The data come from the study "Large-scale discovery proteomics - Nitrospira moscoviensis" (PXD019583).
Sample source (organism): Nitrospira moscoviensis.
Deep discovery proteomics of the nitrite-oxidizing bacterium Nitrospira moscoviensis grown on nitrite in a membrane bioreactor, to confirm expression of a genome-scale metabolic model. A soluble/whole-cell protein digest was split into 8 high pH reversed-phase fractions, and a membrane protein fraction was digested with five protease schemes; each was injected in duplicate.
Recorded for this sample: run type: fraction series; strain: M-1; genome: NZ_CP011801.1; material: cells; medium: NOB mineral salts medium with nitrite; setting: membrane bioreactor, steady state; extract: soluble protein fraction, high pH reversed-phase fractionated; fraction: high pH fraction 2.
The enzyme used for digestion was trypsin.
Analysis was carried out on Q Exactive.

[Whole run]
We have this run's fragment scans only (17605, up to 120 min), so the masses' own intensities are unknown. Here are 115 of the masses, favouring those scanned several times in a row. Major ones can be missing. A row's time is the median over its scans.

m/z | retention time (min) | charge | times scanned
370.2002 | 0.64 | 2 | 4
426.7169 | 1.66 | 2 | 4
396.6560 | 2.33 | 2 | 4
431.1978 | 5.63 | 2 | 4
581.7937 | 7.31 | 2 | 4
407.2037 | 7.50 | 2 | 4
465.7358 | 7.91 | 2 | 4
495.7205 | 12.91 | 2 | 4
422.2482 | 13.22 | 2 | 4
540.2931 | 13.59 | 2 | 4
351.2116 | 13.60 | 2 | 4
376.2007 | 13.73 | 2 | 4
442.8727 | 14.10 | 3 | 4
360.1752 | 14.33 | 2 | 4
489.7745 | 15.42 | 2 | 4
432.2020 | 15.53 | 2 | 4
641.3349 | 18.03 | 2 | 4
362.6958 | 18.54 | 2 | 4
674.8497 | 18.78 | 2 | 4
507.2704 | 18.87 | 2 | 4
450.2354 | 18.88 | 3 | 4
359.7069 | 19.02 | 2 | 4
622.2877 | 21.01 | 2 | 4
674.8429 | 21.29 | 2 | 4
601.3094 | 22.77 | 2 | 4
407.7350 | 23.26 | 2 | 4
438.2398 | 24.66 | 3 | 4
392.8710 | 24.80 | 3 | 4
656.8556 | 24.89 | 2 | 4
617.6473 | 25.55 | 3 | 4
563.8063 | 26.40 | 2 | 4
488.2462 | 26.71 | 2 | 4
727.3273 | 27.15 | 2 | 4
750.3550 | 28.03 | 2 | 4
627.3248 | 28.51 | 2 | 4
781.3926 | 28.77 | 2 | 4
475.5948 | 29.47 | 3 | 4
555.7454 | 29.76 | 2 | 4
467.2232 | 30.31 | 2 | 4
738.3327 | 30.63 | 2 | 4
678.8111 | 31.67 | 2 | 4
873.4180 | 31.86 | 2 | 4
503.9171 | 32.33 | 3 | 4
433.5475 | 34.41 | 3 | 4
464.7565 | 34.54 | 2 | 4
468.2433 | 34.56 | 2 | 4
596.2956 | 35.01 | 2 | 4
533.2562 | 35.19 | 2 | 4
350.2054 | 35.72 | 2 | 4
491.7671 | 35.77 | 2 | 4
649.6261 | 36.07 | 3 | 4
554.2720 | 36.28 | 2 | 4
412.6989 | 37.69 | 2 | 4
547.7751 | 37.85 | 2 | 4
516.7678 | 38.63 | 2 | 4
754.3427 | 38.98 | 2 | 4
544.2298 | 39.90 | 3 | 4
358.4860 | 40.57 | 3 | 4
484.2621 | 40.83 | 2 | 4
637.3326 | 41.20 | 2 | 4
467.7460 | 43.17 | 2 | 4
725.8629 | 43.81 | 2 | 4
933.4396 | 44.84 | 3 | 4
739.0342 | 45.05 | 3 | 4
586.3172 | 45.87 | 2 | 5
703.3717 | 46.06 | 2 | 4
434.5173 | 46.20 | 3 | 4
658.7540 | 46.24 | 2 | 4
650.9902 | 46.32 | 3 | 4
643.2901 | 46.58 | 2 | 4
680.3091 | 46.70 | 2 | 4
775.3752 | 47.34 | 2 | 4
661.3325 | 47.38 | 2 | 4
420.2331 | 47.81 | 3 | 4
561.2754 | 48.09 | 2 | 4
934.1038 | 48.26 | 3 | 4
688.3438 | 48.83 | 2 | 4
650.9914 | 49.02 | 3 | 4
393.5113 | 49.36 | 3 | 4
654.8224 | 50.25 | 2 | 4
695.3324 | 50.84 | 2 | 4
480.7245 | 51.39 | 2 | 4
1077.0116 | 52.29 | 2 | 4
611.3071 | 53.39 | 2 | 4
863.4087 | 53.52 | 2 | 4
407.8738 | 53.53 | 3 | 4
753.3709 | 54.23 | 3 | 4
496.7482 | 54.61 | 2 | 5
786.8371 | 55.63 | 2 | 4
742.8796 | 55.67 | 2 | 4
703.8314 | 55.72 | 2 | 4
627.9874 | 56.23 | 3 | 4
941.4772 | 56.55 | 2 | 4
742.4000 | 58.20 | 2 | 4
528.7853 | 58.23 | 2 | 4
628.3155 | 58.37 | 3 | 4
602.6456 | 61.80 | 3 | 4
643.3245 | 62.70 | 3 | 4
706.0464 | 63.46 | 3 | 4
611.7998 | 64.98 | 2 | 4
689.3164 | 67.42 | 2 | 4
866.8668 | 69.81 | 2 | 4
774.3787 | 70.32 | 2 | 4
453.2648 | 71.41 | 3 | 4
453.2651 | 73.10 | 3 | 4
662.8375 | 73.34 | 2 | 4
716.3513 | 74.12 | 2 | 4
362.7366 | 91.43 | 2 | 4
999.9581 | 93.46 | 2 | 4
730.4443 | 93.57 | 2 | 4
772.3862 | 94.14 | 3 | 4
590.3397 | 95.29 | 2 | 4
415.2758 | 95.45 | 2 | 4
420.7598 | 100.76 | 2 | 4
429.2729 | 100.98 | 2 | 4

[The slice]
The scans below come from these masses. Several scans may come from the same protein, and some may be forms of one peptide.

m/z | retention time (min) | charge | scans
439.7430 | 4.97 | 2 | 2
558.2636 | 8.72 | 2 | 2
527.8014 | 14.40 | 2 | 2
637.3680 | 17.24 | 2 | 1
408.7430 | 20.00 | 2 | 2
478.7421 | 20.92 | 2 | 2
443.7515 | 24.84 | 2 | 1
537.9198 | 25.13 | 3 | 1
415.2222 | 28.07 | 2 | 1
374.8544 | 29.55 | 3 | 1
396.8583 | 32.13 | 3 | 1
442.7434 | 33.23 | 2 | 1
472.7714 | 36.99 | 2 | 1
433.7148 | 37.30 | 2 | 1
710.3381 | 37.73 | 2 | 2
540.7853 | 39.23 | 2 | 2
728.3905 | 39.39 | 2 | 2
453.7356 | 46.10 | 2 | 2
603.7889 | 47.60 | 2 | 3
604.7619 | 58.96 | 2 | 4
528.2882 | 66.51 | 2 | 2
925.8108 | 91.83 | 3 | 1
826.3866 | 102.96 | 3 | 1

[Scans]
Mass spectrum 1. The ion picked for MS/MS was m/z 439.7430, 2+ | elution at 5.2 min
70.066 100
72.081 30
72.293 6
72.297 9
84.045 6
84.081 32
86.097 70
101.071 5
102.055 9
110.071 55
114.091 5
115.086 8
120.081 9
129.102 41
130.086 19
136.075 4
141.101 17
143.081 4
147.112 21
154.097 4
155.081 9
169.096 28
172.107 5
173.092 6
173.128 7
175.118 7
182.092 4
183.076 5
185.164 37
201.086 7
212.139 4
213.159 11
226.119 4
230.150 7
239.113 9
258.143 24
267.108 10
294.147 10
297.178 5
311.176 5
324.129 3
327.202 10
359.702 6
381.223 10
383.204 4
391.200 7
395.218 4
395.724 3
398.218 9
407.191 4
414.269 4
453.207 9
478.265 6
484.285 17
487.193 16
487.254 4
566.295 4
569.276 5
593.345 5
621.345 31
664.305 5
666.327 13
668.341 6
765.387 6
Best hit: LVDRHPAA - confident, 99%
Protein: Putative Universal stress protein (NITMOv2_2991, A0A0K2GEL7)
Explained peaks: P immonium (70.066), V immonium (72.081), L/I immonium (86.097), H immonium (110.071), PA-CO internal (141.101), y2-H2O (143.081), PA internal (169.096), a2 (185.164), b2 (213.159), y3 (258.143), b5 2+ (311.176), b6 2+ (359.702), y7 2+ (383.204), b7 2+ (395.218), b4 (484.285), a5 (593.345), b5 (621.345), y6 (666.327), y7 (765.387)

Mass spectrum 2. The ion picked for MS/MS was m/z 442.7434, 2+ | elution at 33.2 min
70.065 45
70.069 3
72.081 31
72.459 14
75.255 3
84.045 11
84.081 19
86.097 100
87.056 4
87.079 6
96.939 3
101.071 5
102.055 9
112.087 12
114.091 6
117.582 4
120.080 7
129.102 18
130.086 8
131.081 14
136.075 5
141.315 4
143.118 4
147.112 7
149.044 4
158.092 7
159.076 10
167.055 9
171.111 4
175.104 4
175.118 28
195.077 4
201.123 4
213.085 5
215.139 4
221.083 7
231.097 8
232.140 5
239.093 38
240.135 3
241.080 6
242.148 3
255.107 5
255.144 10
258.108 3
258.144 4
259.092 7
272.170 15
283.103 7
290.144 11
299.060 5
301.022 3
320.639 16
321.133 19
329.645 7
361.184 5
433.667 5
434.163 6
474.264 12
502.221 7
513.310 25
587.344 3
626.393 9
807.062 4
Best hit: EEIAGIPR - fairly confident, 85%
Protein: Methylenetetrahydrofolate--tRNA-(uracil-5-)-methyltransferase TrmFO (trmFO, A0A0K2G6Q1)
Explained peaks: P immonium (70.065), E-H2O immonium (84.045), L/I immonium (86.097), a1 (102.055), R-NH3 immonium (112.087), y1-NH3 (158.092), y1 (175.118), a2 (231.097), b2-H2O (241.080), IAG internal (242.148), y2-NH3 (255.144), b2 (259.092), y2 (272.170), y5 (513.310), y6 (626.393)

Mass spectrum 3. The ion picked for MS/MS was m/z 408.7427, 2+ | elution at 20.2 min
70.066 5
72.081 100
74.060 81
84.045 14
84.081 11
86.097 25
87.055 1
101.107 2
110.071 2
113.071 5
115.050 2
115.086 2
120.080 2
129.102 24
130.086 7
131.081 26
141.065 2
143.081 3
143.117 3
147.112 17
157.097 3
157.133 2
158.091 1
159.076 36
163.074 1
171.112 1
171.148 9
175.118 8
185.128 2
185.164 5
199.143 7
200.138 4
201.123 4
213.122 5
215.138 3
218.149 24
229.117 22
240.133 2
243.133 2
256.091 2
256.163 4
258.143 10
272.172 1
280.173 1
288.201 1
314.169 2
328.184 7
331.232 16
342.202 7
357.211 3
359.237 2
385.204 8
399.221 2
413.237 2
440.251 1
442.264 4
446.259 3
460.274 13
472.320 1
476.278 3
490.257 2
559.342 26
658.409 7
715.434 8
Best hit: TGVVEIAK - confident, 99%
Protein: Bifunctional purine biosynthesis protein PurH (purH, A0A0K2GBZ2)
Explained peaks: V immonium (72.081), a1 (74.060), E-H2O immonium (84.045), K-NH3 immonium (84.081), L/I immonium (86.097), K immonium (101.107), y1-H2O (129.102), y1-NH3 (130.086), a2 (131.081), b2-H2O (141.065), y1 (147.112), GV internal (157.097), IA-CO internal (157.133), b2 (159.076), VV-CO internal (171.148), IA internal (185.128), VV internal (199.143), y2-H2O (200.138), y2-NH3 (201.123), EI-CO internal (215.138), y2 (218.149), VE internal (229.117), b3-H2O (240.133), EI internal (243.133), GVV internal (256.163), b3 (258.143), y5 2+ (280.173), EIA internal (314.169), VVE internal (328.184), y3 (331.232), VEI internal (342.202), b4 (357.211), GVVE internal (385.204), VEIA internal (413.237), y4-H2O (442.264), y4 (460.274), y5 (559.342), y6 (658.409), y7 (715.434)

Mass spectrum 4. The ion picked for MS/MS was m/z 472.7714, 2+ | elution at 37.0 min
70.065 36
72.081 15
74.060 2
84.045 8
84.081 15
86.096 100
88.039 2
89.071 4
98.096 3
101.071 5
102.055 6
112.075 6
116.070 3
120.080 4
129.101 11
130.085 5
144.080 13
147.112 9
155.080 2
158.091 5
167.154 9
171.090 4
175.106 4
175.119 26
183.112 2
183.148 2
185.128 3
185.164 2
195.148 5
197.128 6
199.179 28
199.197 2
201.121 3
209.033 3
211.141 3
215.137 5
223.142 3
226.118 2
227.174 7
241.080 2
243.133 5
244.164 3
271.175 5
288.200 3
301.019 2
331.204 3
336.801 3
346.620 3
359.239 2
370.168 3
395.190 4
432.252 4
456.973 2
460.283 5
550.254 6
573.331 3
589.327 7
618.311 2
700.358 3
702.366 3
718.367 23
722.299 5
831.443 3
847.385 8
Best hit: LLEETALR - confident, 99%
Protein: Octanoyltransferase (lipB, A0A0K2G775)
Explained peaks: T immonium (74.060), E-H2O immonium (84.045), L/I immonium (86.096), E immonium (102.055), y1-NH3 (158.091), y1 (175.119), AL internal (185.128), a2 (199.179), LE-CO internal (215.137), b2 (227.174), LE internal (243.133), y2-NH3 (271.175), y2 (288.200), y3 (359.239), y4 (460.283), y5 (589.327), y6-H2O (700.358), y6 (718.367), y7 (831.443)

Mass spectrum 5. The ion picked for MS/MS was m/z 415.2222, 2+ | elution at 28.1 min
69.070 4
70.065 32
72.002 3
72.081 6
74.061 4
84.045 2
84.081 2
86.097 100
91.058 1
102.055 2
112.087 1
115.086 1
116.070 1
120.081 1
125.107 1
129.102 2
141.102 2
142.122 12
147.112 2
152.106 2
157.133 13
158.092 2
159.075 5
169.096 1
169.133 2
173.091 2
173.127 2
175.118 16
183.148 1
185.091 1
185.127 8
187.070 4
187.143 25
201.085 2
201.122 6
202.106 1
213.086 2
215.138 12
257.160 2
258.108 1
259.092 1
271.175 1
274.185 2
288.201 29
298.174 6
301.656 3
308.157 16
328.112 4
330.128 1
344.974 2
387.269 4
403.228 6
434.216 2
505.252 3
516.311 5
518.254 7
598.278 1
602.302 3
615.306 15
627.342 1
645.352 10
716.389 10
Best hit: ITPDDLR - confident, 99%
Protein: Uncharacterized protein (NITMOv2_3356, A0A0K2GFL3)
Explained peaks: P immonium (70.065), T immonium (74.061), L/I immonium (86.097), R-NH3 immonium (112.087), y1-NH3 (158.092), y1 (175.118), PD-CO internal (185.091), a2 (187.143), PD internal (213.086), b2 (215.138), y2-NH3 (271.175), y2 (288.201), y5 2+ (308.157), PDD internal (328.112), y3 (403.228), y4 (518.254), y5-NH3 (598.278), y5 (615.306)

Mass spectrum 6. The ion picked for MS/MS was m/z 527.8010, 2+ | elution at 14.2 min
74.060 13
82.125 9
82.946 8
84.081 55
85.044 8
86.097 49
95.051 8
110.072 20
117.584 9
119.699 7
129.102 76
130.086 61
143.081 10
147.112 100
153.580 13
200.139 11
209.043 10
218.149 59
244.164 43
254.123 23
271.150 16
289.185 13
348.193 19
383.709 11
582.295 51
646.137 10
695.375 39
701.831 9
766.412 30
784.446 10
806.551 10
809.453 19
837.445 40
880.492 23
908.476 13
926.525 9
Best hit: NRPVDLAAAK - confident, 99%
Protein: Bifunctional purine biosynthesis protein PurH (purH, A0A0K2GBZ2)
Explained peaks: K-NH3 immonium (84.081), L/I immonium (86.097), y1-H2O (129.102), y1-NH3 (130.086), AA internal (143.081), y1 (147.112), y2-H2O (200.139), y2 (218.149), b2-NH3 (254.123), b2 (271.150), y3 (289.185), b6 2+ (348.193), b7 2+ (383.709), b5 (582.295), b6 (695.375), b7 (766.412), y8 (784.446), a8 (809.453), b8 (837.445), a9 (880.492), b9 (908.476)

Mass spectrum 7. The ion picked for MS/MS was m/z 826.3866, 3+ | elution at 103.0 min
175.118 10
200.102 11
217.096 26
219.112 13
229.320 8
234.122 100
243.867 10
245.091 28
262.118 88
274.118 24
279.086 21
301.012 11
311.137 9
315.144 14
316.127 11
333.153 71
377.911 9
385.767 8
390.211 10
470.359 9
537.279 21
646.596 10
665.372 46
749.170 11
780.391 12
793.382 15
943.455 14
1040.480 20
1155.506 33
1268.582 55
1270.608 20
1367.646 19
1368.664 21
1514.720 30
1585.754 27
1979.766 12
Best hit: NFAAGMSGGVAFVLDEMDKFQSR - confident, 99%
Protein: Glutamate synthase [NADPH] large chain (gltB, A0A0K2GHL8)
Explained peaks: y1 (175.118), AAG internal (200.102), FA internal (219.112), a2 (234.122), b2-NH3 (245.091), b2 (262.118), b3-H2O (315.144), b3-NH3 (316.127), b3 (333.153), y3 (390.211), y4 (537.279), y5 (665.372), y6 (780.391), y13 2+ (793.382), y17 2+ (943.455), y8 (1040.480), y9 (1155.506), y10 (1268.582), y11 (1367.646), y12 (1514.720), y13 (1585.754)

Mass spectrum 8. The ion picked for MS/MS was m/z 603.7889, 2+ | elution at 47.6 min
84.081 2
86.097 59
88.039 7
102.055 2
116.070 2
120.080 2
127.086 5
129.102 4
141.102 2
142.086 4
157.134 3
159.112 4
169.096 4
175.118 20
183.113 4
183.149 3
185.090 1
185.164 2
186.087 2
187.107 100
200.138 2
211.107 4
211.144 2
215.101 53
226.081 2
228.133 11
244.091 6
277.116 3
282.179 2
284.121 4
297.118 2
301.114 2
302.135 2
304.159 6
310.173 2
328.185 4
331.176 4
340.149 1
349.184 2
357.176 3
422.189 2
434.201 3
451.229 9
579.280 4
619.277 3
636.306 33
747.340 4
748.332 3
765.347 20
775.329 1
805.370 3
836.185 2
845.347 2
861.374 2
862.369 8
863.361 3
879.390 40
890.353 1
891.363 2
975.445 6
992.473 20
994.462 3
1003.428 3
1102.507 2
Best hit: DVLNEGQFER - confident, 99%
Protein: Glutamate synthase [NADPH] large chain (gltB, A0A0K2GHL8)
Explained peaks: L/I immonium (86.097), a1 (88.039), E immonium (102.055), F immonium (120.080), y1 (175.118), GQ internal (186.087), a2 (187.107), LN-CO internal (200.138), b2 (215.101), NE-H2O internal (226.081), LN internal (228.133), NE internal (244.091), FE internal (277.116), NEG internal (301.114), y2 (304.159), b3-H2O (310.173), b3 (328.185), LNE internal (357.176), y3-NH3 (434.201), y3 (451.229), y4 (579.280), y5-NH3 (619.277), y5 (636.306), y6-H2O (747.340), y6 (765.347), y7-H2O (861.374), y7-NH3 (862.369), y7 (879.390), y8-NH3 (975.445), y8 (992.473)

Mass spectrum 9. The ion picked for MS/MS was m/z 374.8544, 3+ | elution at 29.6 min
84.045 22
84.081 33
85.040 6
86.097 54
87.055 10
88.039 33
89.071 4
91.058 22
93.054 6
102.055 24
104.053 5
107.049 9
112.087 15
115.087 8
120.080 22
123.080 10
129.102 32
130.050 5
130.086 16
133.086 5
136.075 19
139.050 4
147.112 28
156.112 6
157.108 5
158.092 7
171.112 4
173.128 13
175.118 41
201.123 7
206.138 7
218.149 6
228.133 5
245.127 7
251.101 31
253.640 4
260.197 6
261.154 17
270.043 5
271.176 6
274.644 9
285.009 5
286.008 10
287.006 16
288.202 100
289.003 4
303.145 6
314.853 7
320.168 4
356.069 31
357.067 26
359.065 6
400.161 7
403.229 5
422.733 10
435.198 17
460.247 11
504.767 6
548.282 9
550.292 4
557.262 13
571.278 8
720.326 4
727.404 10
Best hit: DYRVEGDLR - confident, 99%
Protein: Small ribosomal subunit protein uS13 (rpsM, A0A0K2G9N0)
Explained peaks: E-H2O immonium (84.045), L/I immonium (86.097), a1 (88.039), E immonium (102.055), R-NH3 immonium (112.087), Y immonium (136.075), y1-H2O (157.108), y1-NH3 (158.092), y1 (175.118), a2 (251.101), y2-NH3 (271.176), y2 (288.202), y3 (403.229), y7 2+ (422.733), b3 (435.198), y4 (460.247), YRVE internal (548.282), y5-H2O (571.278), b6 (720.326)

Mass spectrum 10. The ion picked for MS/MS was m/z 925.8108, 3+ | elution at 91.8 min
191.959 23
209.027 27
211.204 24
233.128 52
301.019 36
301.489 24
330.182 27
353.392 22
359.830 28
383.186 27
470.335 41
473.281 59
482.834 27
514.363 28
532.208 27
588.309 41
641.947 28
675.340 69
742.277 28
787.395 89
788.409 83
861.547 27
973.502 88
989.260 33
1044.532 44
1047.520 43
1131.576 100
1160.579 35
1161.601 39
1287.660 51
Best hit: YPGEVIQPYIGTGIGVSAGQLSDANIR - fairly confident, 90%
Protein: Outer membrane protein beta-barrel domain-containing protein (NITMOv2_4554, A0A0K2GJ06)
Explained peaks: a2 (233.128), y4 (473.281), y5 (588.309), y6 (675.340), b7 (787.395), y9 (973.502), y10 (1044.532), b9 (1047.520), y11 (1131.576), y13 (1287.660)

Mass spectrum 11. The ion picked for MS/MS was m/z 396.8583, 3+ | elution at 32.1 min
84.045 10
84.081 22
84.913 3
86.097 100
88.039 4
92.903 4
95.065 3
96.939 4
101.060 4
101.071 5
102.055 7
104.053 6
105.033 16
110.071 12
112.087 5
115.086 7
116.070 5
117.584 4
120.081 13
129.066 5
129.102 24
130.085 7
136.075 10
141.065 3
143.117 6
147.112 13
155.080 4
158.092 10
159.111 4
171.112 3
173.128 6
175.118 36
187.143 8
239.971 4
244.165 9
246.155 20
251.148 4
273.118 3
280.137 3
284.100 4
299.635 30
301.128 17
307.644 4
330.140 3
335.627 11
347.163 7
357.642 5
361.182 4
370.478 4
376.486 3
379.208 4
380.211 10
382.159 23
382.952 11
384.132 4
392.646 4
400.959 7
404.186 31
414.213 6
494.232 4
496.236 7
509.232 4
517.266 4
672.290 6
Best hit: YHLEEIGGDR - confident, 99%
Protein: Putative Heat shock protein Hsp20 (NITMOv2_0607, A0A0K2G7W0)
Explained peaks: E-H2O immonium (84.045), L/I immonium (86.097), D immonium (88.039), E immonium (102.055), H immonium (110.071), R-NH3 immonium (112.087), Y immonium (136.075), y1-NH3 (158.092), y1 (175.118), y2-NH3 (273.118), b2 (301.128), y3-NH3 (330.140), y3 (347.163), y4 (404.186), b3 (414.213), HLEE internal (509.232), y5 (517.266), b5 (672.290)

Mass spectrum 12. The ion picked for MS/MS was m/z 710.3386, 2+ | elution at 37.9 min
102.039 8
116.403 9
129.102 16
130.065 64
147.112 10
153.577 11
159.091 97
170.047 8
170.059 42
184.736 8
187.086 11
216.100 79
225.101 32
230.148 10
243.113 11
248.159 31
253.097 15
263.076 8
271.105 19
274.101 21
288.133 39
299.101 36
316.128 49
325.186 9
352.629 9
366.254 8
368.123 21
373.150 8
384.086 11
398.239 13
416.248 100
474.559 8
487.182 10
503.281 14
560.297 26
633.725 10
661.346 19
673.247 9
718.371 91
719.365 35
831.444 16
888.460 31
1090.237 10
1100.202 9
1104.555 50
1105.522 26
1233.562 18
Best hit: WESEGIGTGSPATK - confident, 99%
Protein: Outer membrane protein beta-barrel domain-containing protein (NITMOv2_4554, A0A0K2GJ06)
Explained peaks: y1-H2O (129.102), y1 (147.112), W immonium (159.091), y2-H2O (230.148), y2 (248.159), SEG internal (274.101), a2 (288.133), b2 (316.128), y4-H2O (398.239), y4 (416.248), y5 (503.281), y6 (560.297), y7 (661.346), y8 (718.371), y9 (831.444), y10 (888.460), y12 (1104.555)

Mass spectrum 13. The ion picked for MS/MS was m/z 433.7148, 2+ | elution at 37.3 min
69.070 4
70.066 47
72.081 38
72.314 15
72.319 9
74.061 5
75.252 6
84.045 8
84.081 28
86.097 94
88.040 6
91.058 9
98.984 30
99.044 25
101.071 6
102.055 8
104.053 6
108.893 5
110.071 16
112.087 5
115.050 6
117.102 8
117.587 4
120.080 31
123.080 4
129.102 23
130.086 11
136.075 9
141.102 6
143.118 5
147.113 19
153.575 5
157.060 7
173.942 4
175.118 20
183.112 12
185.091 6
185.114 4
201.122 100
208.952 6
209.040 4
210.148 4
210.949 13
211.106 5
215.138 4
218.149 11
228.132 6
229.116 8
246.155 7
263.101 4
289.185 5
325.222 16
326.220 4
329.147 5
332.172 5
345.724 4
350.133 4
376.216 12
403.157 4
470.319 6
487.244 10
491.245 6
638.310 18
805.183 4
Best hit: DLFDSAAK - confident, 99%
Protein: BFN domain-containing protein (NITMOv2_3708, A0A0K2GGL2)
Explained peaks: K-NH3 immonium (84.081), L/I immonium (86.097), a1 (88.040), F immonium (120.080), y1-H2O (129.102), y1-NH3 (130.086), y1 (147.113), a2 (201.122), b2-H2O (211.106), y2 (218.149), b2 (229.116), y3 (289.185), FDS internal (350.133), y4 (376.216), y5 (491.245), y6 (638.310)

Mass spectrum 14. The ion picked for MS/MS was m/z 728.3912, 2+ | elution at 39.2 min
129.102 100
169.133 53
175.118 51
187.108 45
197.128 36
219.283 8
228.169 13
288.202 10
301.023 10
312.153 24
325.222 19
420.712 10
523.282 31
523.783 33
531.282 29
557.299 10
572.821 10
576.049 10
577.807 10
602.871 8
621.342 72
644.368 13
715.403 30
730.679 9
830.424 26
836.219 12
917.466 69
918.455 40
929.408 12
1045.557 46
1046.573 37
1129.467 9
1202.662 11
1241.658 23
Best hit: DVPVKSDAIGEVAR - confident, 99%
Protein: Glutamate synthase [NADPH] large chain (gltB, A0A0K2GHL8)
Explained peaks: VP-CO internal (169.133), y1 (175.118), a2 (187.108), VP internal (197.128), VK internal (228.169), b3 (312.153), PVK internal (325.222), y10 2+ (523.282), y10 2+ M+1 (523.783), y5 (531.282), y11 2+ (572.821), y12 2+ (621.342), y6 (644.368), y7 (715.403), y8 (830.424), y9 (917.466), y10 (1045.557)

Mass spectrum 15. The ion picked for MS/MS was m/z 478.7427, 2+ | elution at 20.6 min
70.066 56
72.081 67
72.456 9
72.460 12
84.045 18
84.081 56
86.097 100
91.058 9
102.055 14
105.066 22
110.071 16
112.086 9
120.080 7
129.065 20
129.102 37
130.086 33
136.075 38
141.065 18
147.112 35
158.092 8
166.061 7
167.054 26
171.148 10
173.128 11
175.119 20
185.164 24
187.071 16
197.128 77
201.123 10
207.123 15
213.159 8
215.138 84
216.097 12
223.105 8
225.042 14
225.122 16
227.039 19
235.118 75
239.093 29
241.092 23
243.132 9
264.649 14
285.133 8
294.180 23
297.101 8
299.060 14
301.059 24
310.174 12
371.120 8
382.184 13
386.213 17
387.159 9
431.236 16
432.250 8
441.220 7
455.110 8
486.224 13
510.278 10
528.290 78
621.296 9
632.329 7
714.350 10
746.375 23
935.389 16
Best hit: EIADPHFK - confident, 99%
Protein: Glutamate synthase [NADPH] large chain (gltB, A0A0K2GHL8)
Explained peaks: P immonium (70.066), E-H2O immonium (84.045), K-NH3 immonium (84.081), L/I immonium (86.097), a1 (102.055), H immonium (110.071), F immonium (120.080), y1-H2O (129.102), y1-NH3 (130.086), y1 (147.112), a2 (215.138), b2-H2O (225.122), b2 (243.132), y4 2+ (264.649), y2 (294.180), PHF internal (382.184), y3 (431.236), y4-H2O (510.278), y4 (528.290), y6 (714.350)

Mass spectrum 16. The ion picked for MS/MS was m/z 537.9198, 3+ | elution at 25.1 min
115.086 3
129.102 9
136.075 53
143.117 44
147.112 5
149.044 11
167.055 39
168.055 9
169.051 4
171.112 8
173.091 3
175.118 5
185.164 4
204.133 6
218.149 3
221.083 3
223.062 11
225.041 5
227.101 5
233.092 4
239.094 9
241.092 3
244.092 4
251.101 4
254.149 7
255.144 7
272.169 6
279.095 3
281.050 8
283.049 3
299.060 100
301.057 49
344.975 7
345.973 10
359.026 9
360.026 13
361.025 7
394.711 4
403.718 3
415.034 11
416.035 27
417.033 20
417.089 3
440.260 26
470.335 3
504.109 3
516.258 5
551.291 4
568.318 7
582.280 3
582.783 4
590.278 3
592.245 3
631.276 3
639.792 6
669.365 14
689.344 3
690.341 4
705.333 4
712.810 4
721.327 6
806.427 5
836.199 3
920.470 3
Best hit: GLYDDQNHTQPAPR - confident, 99%
Protein: Uncharacterized protein (NITMOv2_3356, A0A0K2GFL3)
Explained peaks: Y immonium (136.075), a2 (143.117), b2 (171.112), y1 (175.118), y2-NH3 (255.144), y2 (272.169), y7-H2O 2+ (394.711), y7 2+ (403.718), y4 (440.260), y9-NH3 2+ (516.258), y5-NH3 (551.291), y5 (568.318), y10 2+ (582.280), y10 2+ M+1 (582.783), y11-NH3 2+ (631.276), y11 2+ (639.792), y6 (669.365), y12-NH3 2+ (712.810), y12 2+ (721.327), y7 (806.427), y8 (920.470)

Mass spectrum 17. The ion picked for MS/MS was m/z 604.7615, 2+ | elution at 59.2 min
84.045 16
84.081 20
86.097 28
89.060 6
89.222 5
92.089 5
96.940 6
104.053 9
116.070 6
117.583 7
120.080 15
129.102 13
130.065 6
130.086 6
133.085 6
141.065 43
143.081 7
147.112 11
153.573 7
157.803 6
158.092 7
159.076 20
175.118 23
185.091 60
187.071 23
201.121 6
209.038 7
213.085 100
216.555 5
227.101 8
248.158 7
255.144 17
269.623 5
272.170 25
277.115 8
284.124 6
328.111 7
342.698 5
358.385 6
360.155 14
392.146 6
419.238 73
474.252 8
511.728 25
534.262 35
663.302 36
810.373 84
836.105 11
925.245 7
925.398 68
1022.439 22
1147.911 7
Best hit: ADPDFEDFPR - confident, 99%
Protein: Putative Universal stress protein (NITMOv2_2991, A0A0K2GEL7)
Explained peaks: E-H2O immonium (84.045), F immonium (120.080), y1-NH3 (158.092), a2 (159.076), y1 (175.118), DP-CO internal (185.091), b2 (187.071), DP internal (213.085), y2-NH3 (255.144), y2 (272.170), FE internal (277.115), b3 (284.124), DPD internal (328.111), PDF internal (360.155), DFE internal (392.146), y3 (419.238), y8 2+ (511.728), y4 (534.262), y5 (663.302), y6 (810.373), y7 (925.398), y8 (1022.439)

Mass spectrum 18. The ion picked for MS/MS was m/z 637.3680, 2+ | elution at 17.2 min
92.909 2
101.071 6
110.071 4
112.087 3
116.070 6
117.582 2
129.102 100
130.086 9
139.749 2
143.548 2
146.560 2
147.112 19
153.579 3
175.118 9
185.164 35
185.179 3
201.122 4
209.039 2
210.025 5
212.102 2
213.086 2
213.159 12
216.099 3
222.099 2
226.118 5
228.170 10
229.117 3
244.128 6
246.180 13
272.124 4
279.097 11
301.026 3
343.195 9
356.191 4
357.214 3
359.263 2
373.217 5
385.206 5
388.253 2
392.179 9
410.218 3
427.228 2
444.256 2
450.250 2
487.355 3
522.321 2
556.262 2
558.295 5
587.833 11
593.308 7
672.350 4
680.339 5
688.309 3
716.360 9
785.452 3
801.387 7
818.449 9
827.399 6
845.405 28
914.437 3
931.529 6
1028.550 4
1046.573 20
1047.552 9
Best hit: VKDLSEDKIVK - confident, 99%
Protein: Small ribosomal subunit protein uS13 (rpsM, A0A0K2G9N0)
Explained peaks: y1-H2O (129.102), y1-NH3 (130.086), y1 (147.112), b2 (228.170), y2 (246.180), b3 (343.195), y6-H2O 2+ (357.214), y3 (359.263), y4 (487.355), y10 2+ (587.833), b6 (672.350), y7 (818.449), y8 (931.529), b9 (1028.550), y9 (1046.573)

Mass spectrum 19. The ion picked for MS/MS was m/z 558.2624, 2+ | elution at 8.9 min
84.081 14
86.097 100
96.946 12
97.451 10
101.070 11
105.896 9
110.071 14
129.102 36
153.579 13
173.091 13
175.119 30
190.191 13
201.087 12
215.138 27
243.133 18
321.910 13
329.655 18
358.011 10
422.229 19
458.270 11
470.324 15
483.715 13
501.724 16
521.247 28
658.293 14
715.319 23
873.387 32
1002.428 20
Best hit: IEGTGHSAGMR - confident, 99%
Protein: Putative Phosphatidylinositol alpha-mannosyltransferase (NITMOv2_3525, A0A0K2GH39)
Explained peaks: L/I immonium (86.097), H immonium (110.071), y1 (175.119), a2 (215.138), b2 (243.133), y6 2+ (329.655), y10 2+ (501.724), y5 (521.247), y6 (658.293), y7 (715.319), y9 (873.387), y10 (1002.428)

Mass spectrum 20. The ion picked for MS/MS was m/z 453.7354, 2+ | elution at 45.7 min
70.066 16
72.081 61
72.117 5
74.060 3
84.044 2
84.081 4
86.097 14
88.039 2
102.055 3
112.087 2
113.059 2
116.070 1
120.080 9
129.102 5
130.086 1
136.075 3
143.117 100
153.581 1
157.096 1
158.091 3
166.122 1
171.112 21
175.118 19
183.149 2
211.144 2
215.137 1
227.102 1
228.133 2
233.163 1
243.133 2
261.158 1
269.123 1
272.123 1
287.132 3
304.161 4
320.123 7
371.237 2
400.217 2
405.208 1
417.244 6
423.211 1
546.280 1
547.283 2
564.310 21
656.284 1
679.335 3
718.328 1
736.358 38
Best hit: AVGDFLER - confident, 99%
Protein: Thiamine-phosphate synthase (thiE, A0A0K2GC15)
Explained peaks: V immonium (72.081), E-H2O immonium (84.044), L/I immonium (86.097), D immonium (88.039), E immonium (102.055), R-NH3 immonium (112.087), F immonium (120.080), VG-CO internal (129.102), a2 (143.117), VG internal (157.096), y1-NH3 (158.091), b2 (171.112), y1 (175.118), LE-CO internal (215.137), b3 (228.133), FL-CO internal (233.163), LE internal (243.133), FL internal (261.158), VGD internal (272.123), y2-NH3 (287.132), y2 (304.161), GDF internal (320.123), y3-NH3 (400.217), y3 (417.244), y4-NH3 (547.283), y4 (564.310), y5 (679.335), y6 (736.358)

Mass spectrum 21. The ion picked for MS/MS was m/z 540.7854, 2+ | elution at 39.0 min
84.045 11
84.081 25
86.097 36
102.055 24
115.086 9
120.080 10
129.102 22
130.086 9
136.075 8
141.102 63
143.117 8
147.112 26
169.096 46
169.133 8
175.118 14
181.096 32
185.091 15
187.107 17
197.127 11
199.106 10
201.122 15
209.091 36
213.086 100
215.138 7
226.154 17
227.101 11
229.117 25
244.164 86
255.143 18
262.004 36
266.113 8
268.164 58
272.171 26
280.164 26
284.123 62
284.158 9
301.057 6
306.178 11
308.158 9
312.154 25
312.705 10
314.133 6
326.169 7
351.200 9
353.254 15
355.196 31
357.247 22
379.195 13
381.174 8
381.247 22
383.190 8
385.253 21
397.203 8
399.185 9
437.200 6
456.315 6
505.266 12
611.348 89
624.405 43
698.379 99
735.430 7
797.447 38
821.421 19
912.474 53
Best hit: APDVSPEIPR - confident, 99%
Protein: Glutamate synthase [NADPH] large chain (gltB, A0A0K2GHL8)
Explained peaks: E-H2O immonium (84.045), L/I immonium (86.097), E immonium (102.055), a2 (141.102), b2 (169.096), y1 (175.118), y2-NH3 (255.143), b3-H2O (266.113), y2 (272.171), b3 (284.123), VSP internal (284.158), y5 2+ (306.178), PDV internal (312.154), SPE internal (314.133), a4 (355.196), b4 (383.190), y3 (385.253), PDVS internal (399.185), y9 2+ (505.266), y5 (611.348), y6 (698.379), y7 (797.447), y8 (912.474)
Likely co-fragmented peptide: EPVEPAVLPK [z=2] - y1 (147.112), b2 (227.101), y2 (244.164), b3 (326.169), y3 (357.247), y4 (456.315), y6 (624.405)

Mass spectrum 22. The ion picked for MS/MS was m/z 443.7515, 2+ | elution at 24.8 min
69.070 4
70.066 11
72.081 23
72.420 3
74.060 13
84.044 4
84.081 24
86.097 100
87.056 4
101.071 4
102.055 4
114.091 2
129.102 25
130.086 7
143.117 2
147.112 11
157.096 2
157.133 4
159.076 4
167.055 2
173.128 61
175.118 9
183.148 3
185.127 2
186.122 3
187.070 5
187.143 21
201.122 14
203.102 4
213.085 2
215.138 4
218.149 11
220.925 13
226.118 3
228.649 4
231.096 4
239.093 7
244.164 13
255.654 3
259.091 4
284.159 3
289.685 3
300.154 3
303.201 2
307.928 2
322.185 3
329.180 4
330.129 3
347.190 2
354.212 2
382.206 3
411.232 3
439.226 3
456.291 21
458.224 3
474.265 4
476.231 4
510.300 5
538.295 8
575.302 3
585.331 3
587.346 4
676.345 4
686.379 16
Best hit: SITEPIAR - fairly confident, 95%
Protein: histidine kinase (NITMOv2_4036, A0A0K2GHJ7)
Explained peaks: P immonium (70.066), T immonium (74.060), E-H2O immonium (84.044), L/I immonium (86.097), E immonium (102.055), IA-CO internal (157.133), a2 (173.128), y1 (175.118), IA internal (185.127), IT-CO internal (187.143), b2 (201.122), TE-CO internal (203.102), TE-H2O internal (213.085), IT internal (215.138), y4 2+ (228.649), TE internal (231.096), b3-H2O (284.159), y4 (456.291), y5 (585.331), y6 (686.379)

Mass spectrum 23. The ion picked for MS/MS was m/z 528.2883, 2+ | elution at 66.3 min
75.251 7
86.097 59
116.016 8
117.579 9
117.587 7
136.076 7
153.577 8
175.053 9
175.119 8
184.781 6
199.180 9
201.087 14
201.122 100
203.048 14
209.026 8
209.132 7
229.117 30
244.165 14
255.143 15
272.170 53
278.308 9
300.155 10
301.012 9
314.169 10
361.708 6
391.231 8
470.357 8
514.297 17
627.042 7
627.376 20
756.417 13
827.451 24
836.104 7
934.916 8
Best hit: DIAEILEPR - confident, 99%
Protein: Cell division protein FtsA (ftsA, A0A0K2G7Y0)
Explained peaks: L/I immonium (86.097), y1 (175.119), AE internal (201.087), a2 (201.122), b2 (229.117), y2-NH3 (255.143), y2 (272.170), b3 (300.155), IAE internal (314.169), y4 (514.297), y5 (627.376), y6 (756.417), y7 (827.451)

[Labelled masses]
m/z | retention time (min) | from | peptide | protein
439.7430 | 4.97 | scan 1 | LVDRHPAA | Putative Universal stress protein (A0A0K2GEL7)
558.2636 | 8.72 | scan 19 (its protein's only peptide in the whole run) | IEGTGHSAGMR | Putative Phosphatidylinositol alpha-mannosyltransferase (A0A0K2GH39) (rests on one peptide)
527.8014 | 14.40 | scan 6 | NRPVDLAAAK | purH
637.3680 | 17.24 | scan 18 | VKDLSEDKIVK | rpsM
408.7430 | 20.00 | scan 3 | TGVVEIAK | purH
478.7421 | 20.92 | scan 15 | EIADPHFK | gltB
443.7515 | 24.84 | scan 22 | SITEPIAR | histidine kinase (A0A0K2GHJ7)
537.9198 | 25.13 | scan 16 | GLYDDQNHTQPAPR | Uncharacterized protein (A0A0K2GFL3)
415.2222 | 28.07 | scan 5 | ITPDDLR | Uncharacterized protein (A0A0K2GFL3)
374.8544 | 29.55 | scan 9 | DYRVEGDLR | rpsM
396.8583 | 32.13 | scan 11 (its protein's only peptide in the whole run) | YHLEEIGGDR | Putative Heat shock protein Hsp20 (A0A0K2G7W0) (rests on one peptide)
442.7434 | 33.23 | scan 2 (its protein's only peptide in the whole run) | EEIAGIPR | trmFO (rests on one peptide)
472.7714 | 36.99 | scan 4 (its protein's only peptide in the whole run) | LLEETALR | lipB (rests on one peptide)
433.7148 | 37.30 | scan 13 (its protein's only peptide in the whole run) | DLFDSAAK | BFN domain-containing protein (A0A0K2GGL2) (rests on one peptide)
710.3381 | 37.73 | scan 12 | WESEGIGTGSPATK | Outer membrane protein beta-barrel domain-containing protein (A0A0K2GJ06)
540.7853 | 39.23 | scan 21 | APDVSPEIPR | gltB
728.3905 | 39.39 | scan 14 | DVPVKSDAIGEVAR | gltB
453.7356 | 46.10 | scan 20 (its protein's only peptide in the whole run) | AVGDFLER | thiE (rests on one peptide)
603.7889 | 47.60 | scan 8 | DVLNEGQFER | gltB
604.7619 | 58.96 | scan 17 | ADPDFEDFPR | Putative Universal stress protein (A0A0K2GEL7)
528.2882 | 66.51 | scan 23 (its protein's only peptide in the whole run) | DIAEILEPR | ftsA (rests on one peptide)
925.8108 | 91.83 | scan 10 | YPGEVIQPYIGTGIGVSAGQLSDANIR | Outer membrane protein beta-barrel domain-containing protein (A0A0K2GJ06)
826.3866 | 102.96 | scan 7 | NFAAGMSGGVAFVLDEMDKFQSR | gltB

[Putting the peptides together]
- Scans 1 and 17: 2 peptides of Putative Universal stress protein (NITMOv2_2991, A0A0K2GEL7). These scans cover residues 53-62 and 289-296 of its 296 residues.
- Scans 3 and 6: 2 peptides of Bifunctional purine biosynthesis protein PurH (purH, A0A0K2GBZ2). These scans cover residues 15-22 and 313-322 of its 517 residues.
- Scans 5 and 16: 2 peptides of Uncharacterized protein (NITMOv2_3356, A0A0K2GFL3). These scans cover residues 115-121 and 212-225 of its 593 residues.
- Scans 7, 8, 14, 15 and 21: 5 peptides of Glutamate synthase [NADPH] large chain (gltB, A0A0K2GHL8). These scans cover residues 131-144, 158-167, 581-588, 1217-1226 and 1411-1433 of its 1506 residues.
- Scans 9 and 18: 2 peptides of Small ribosomal subunit protein uS13 (rpsM, A0A0K2G9N0). These scans cover residues 45-55 and 63-71 of its 130 residues.
- Scans 10 and 12: 2 peptides of Outer membrane protein beta-barrel domain-containing protein (NITMOv2_4554, A0A0K2GJ06). These scans cover residues 132-158 and 204-217 of its 233 residues.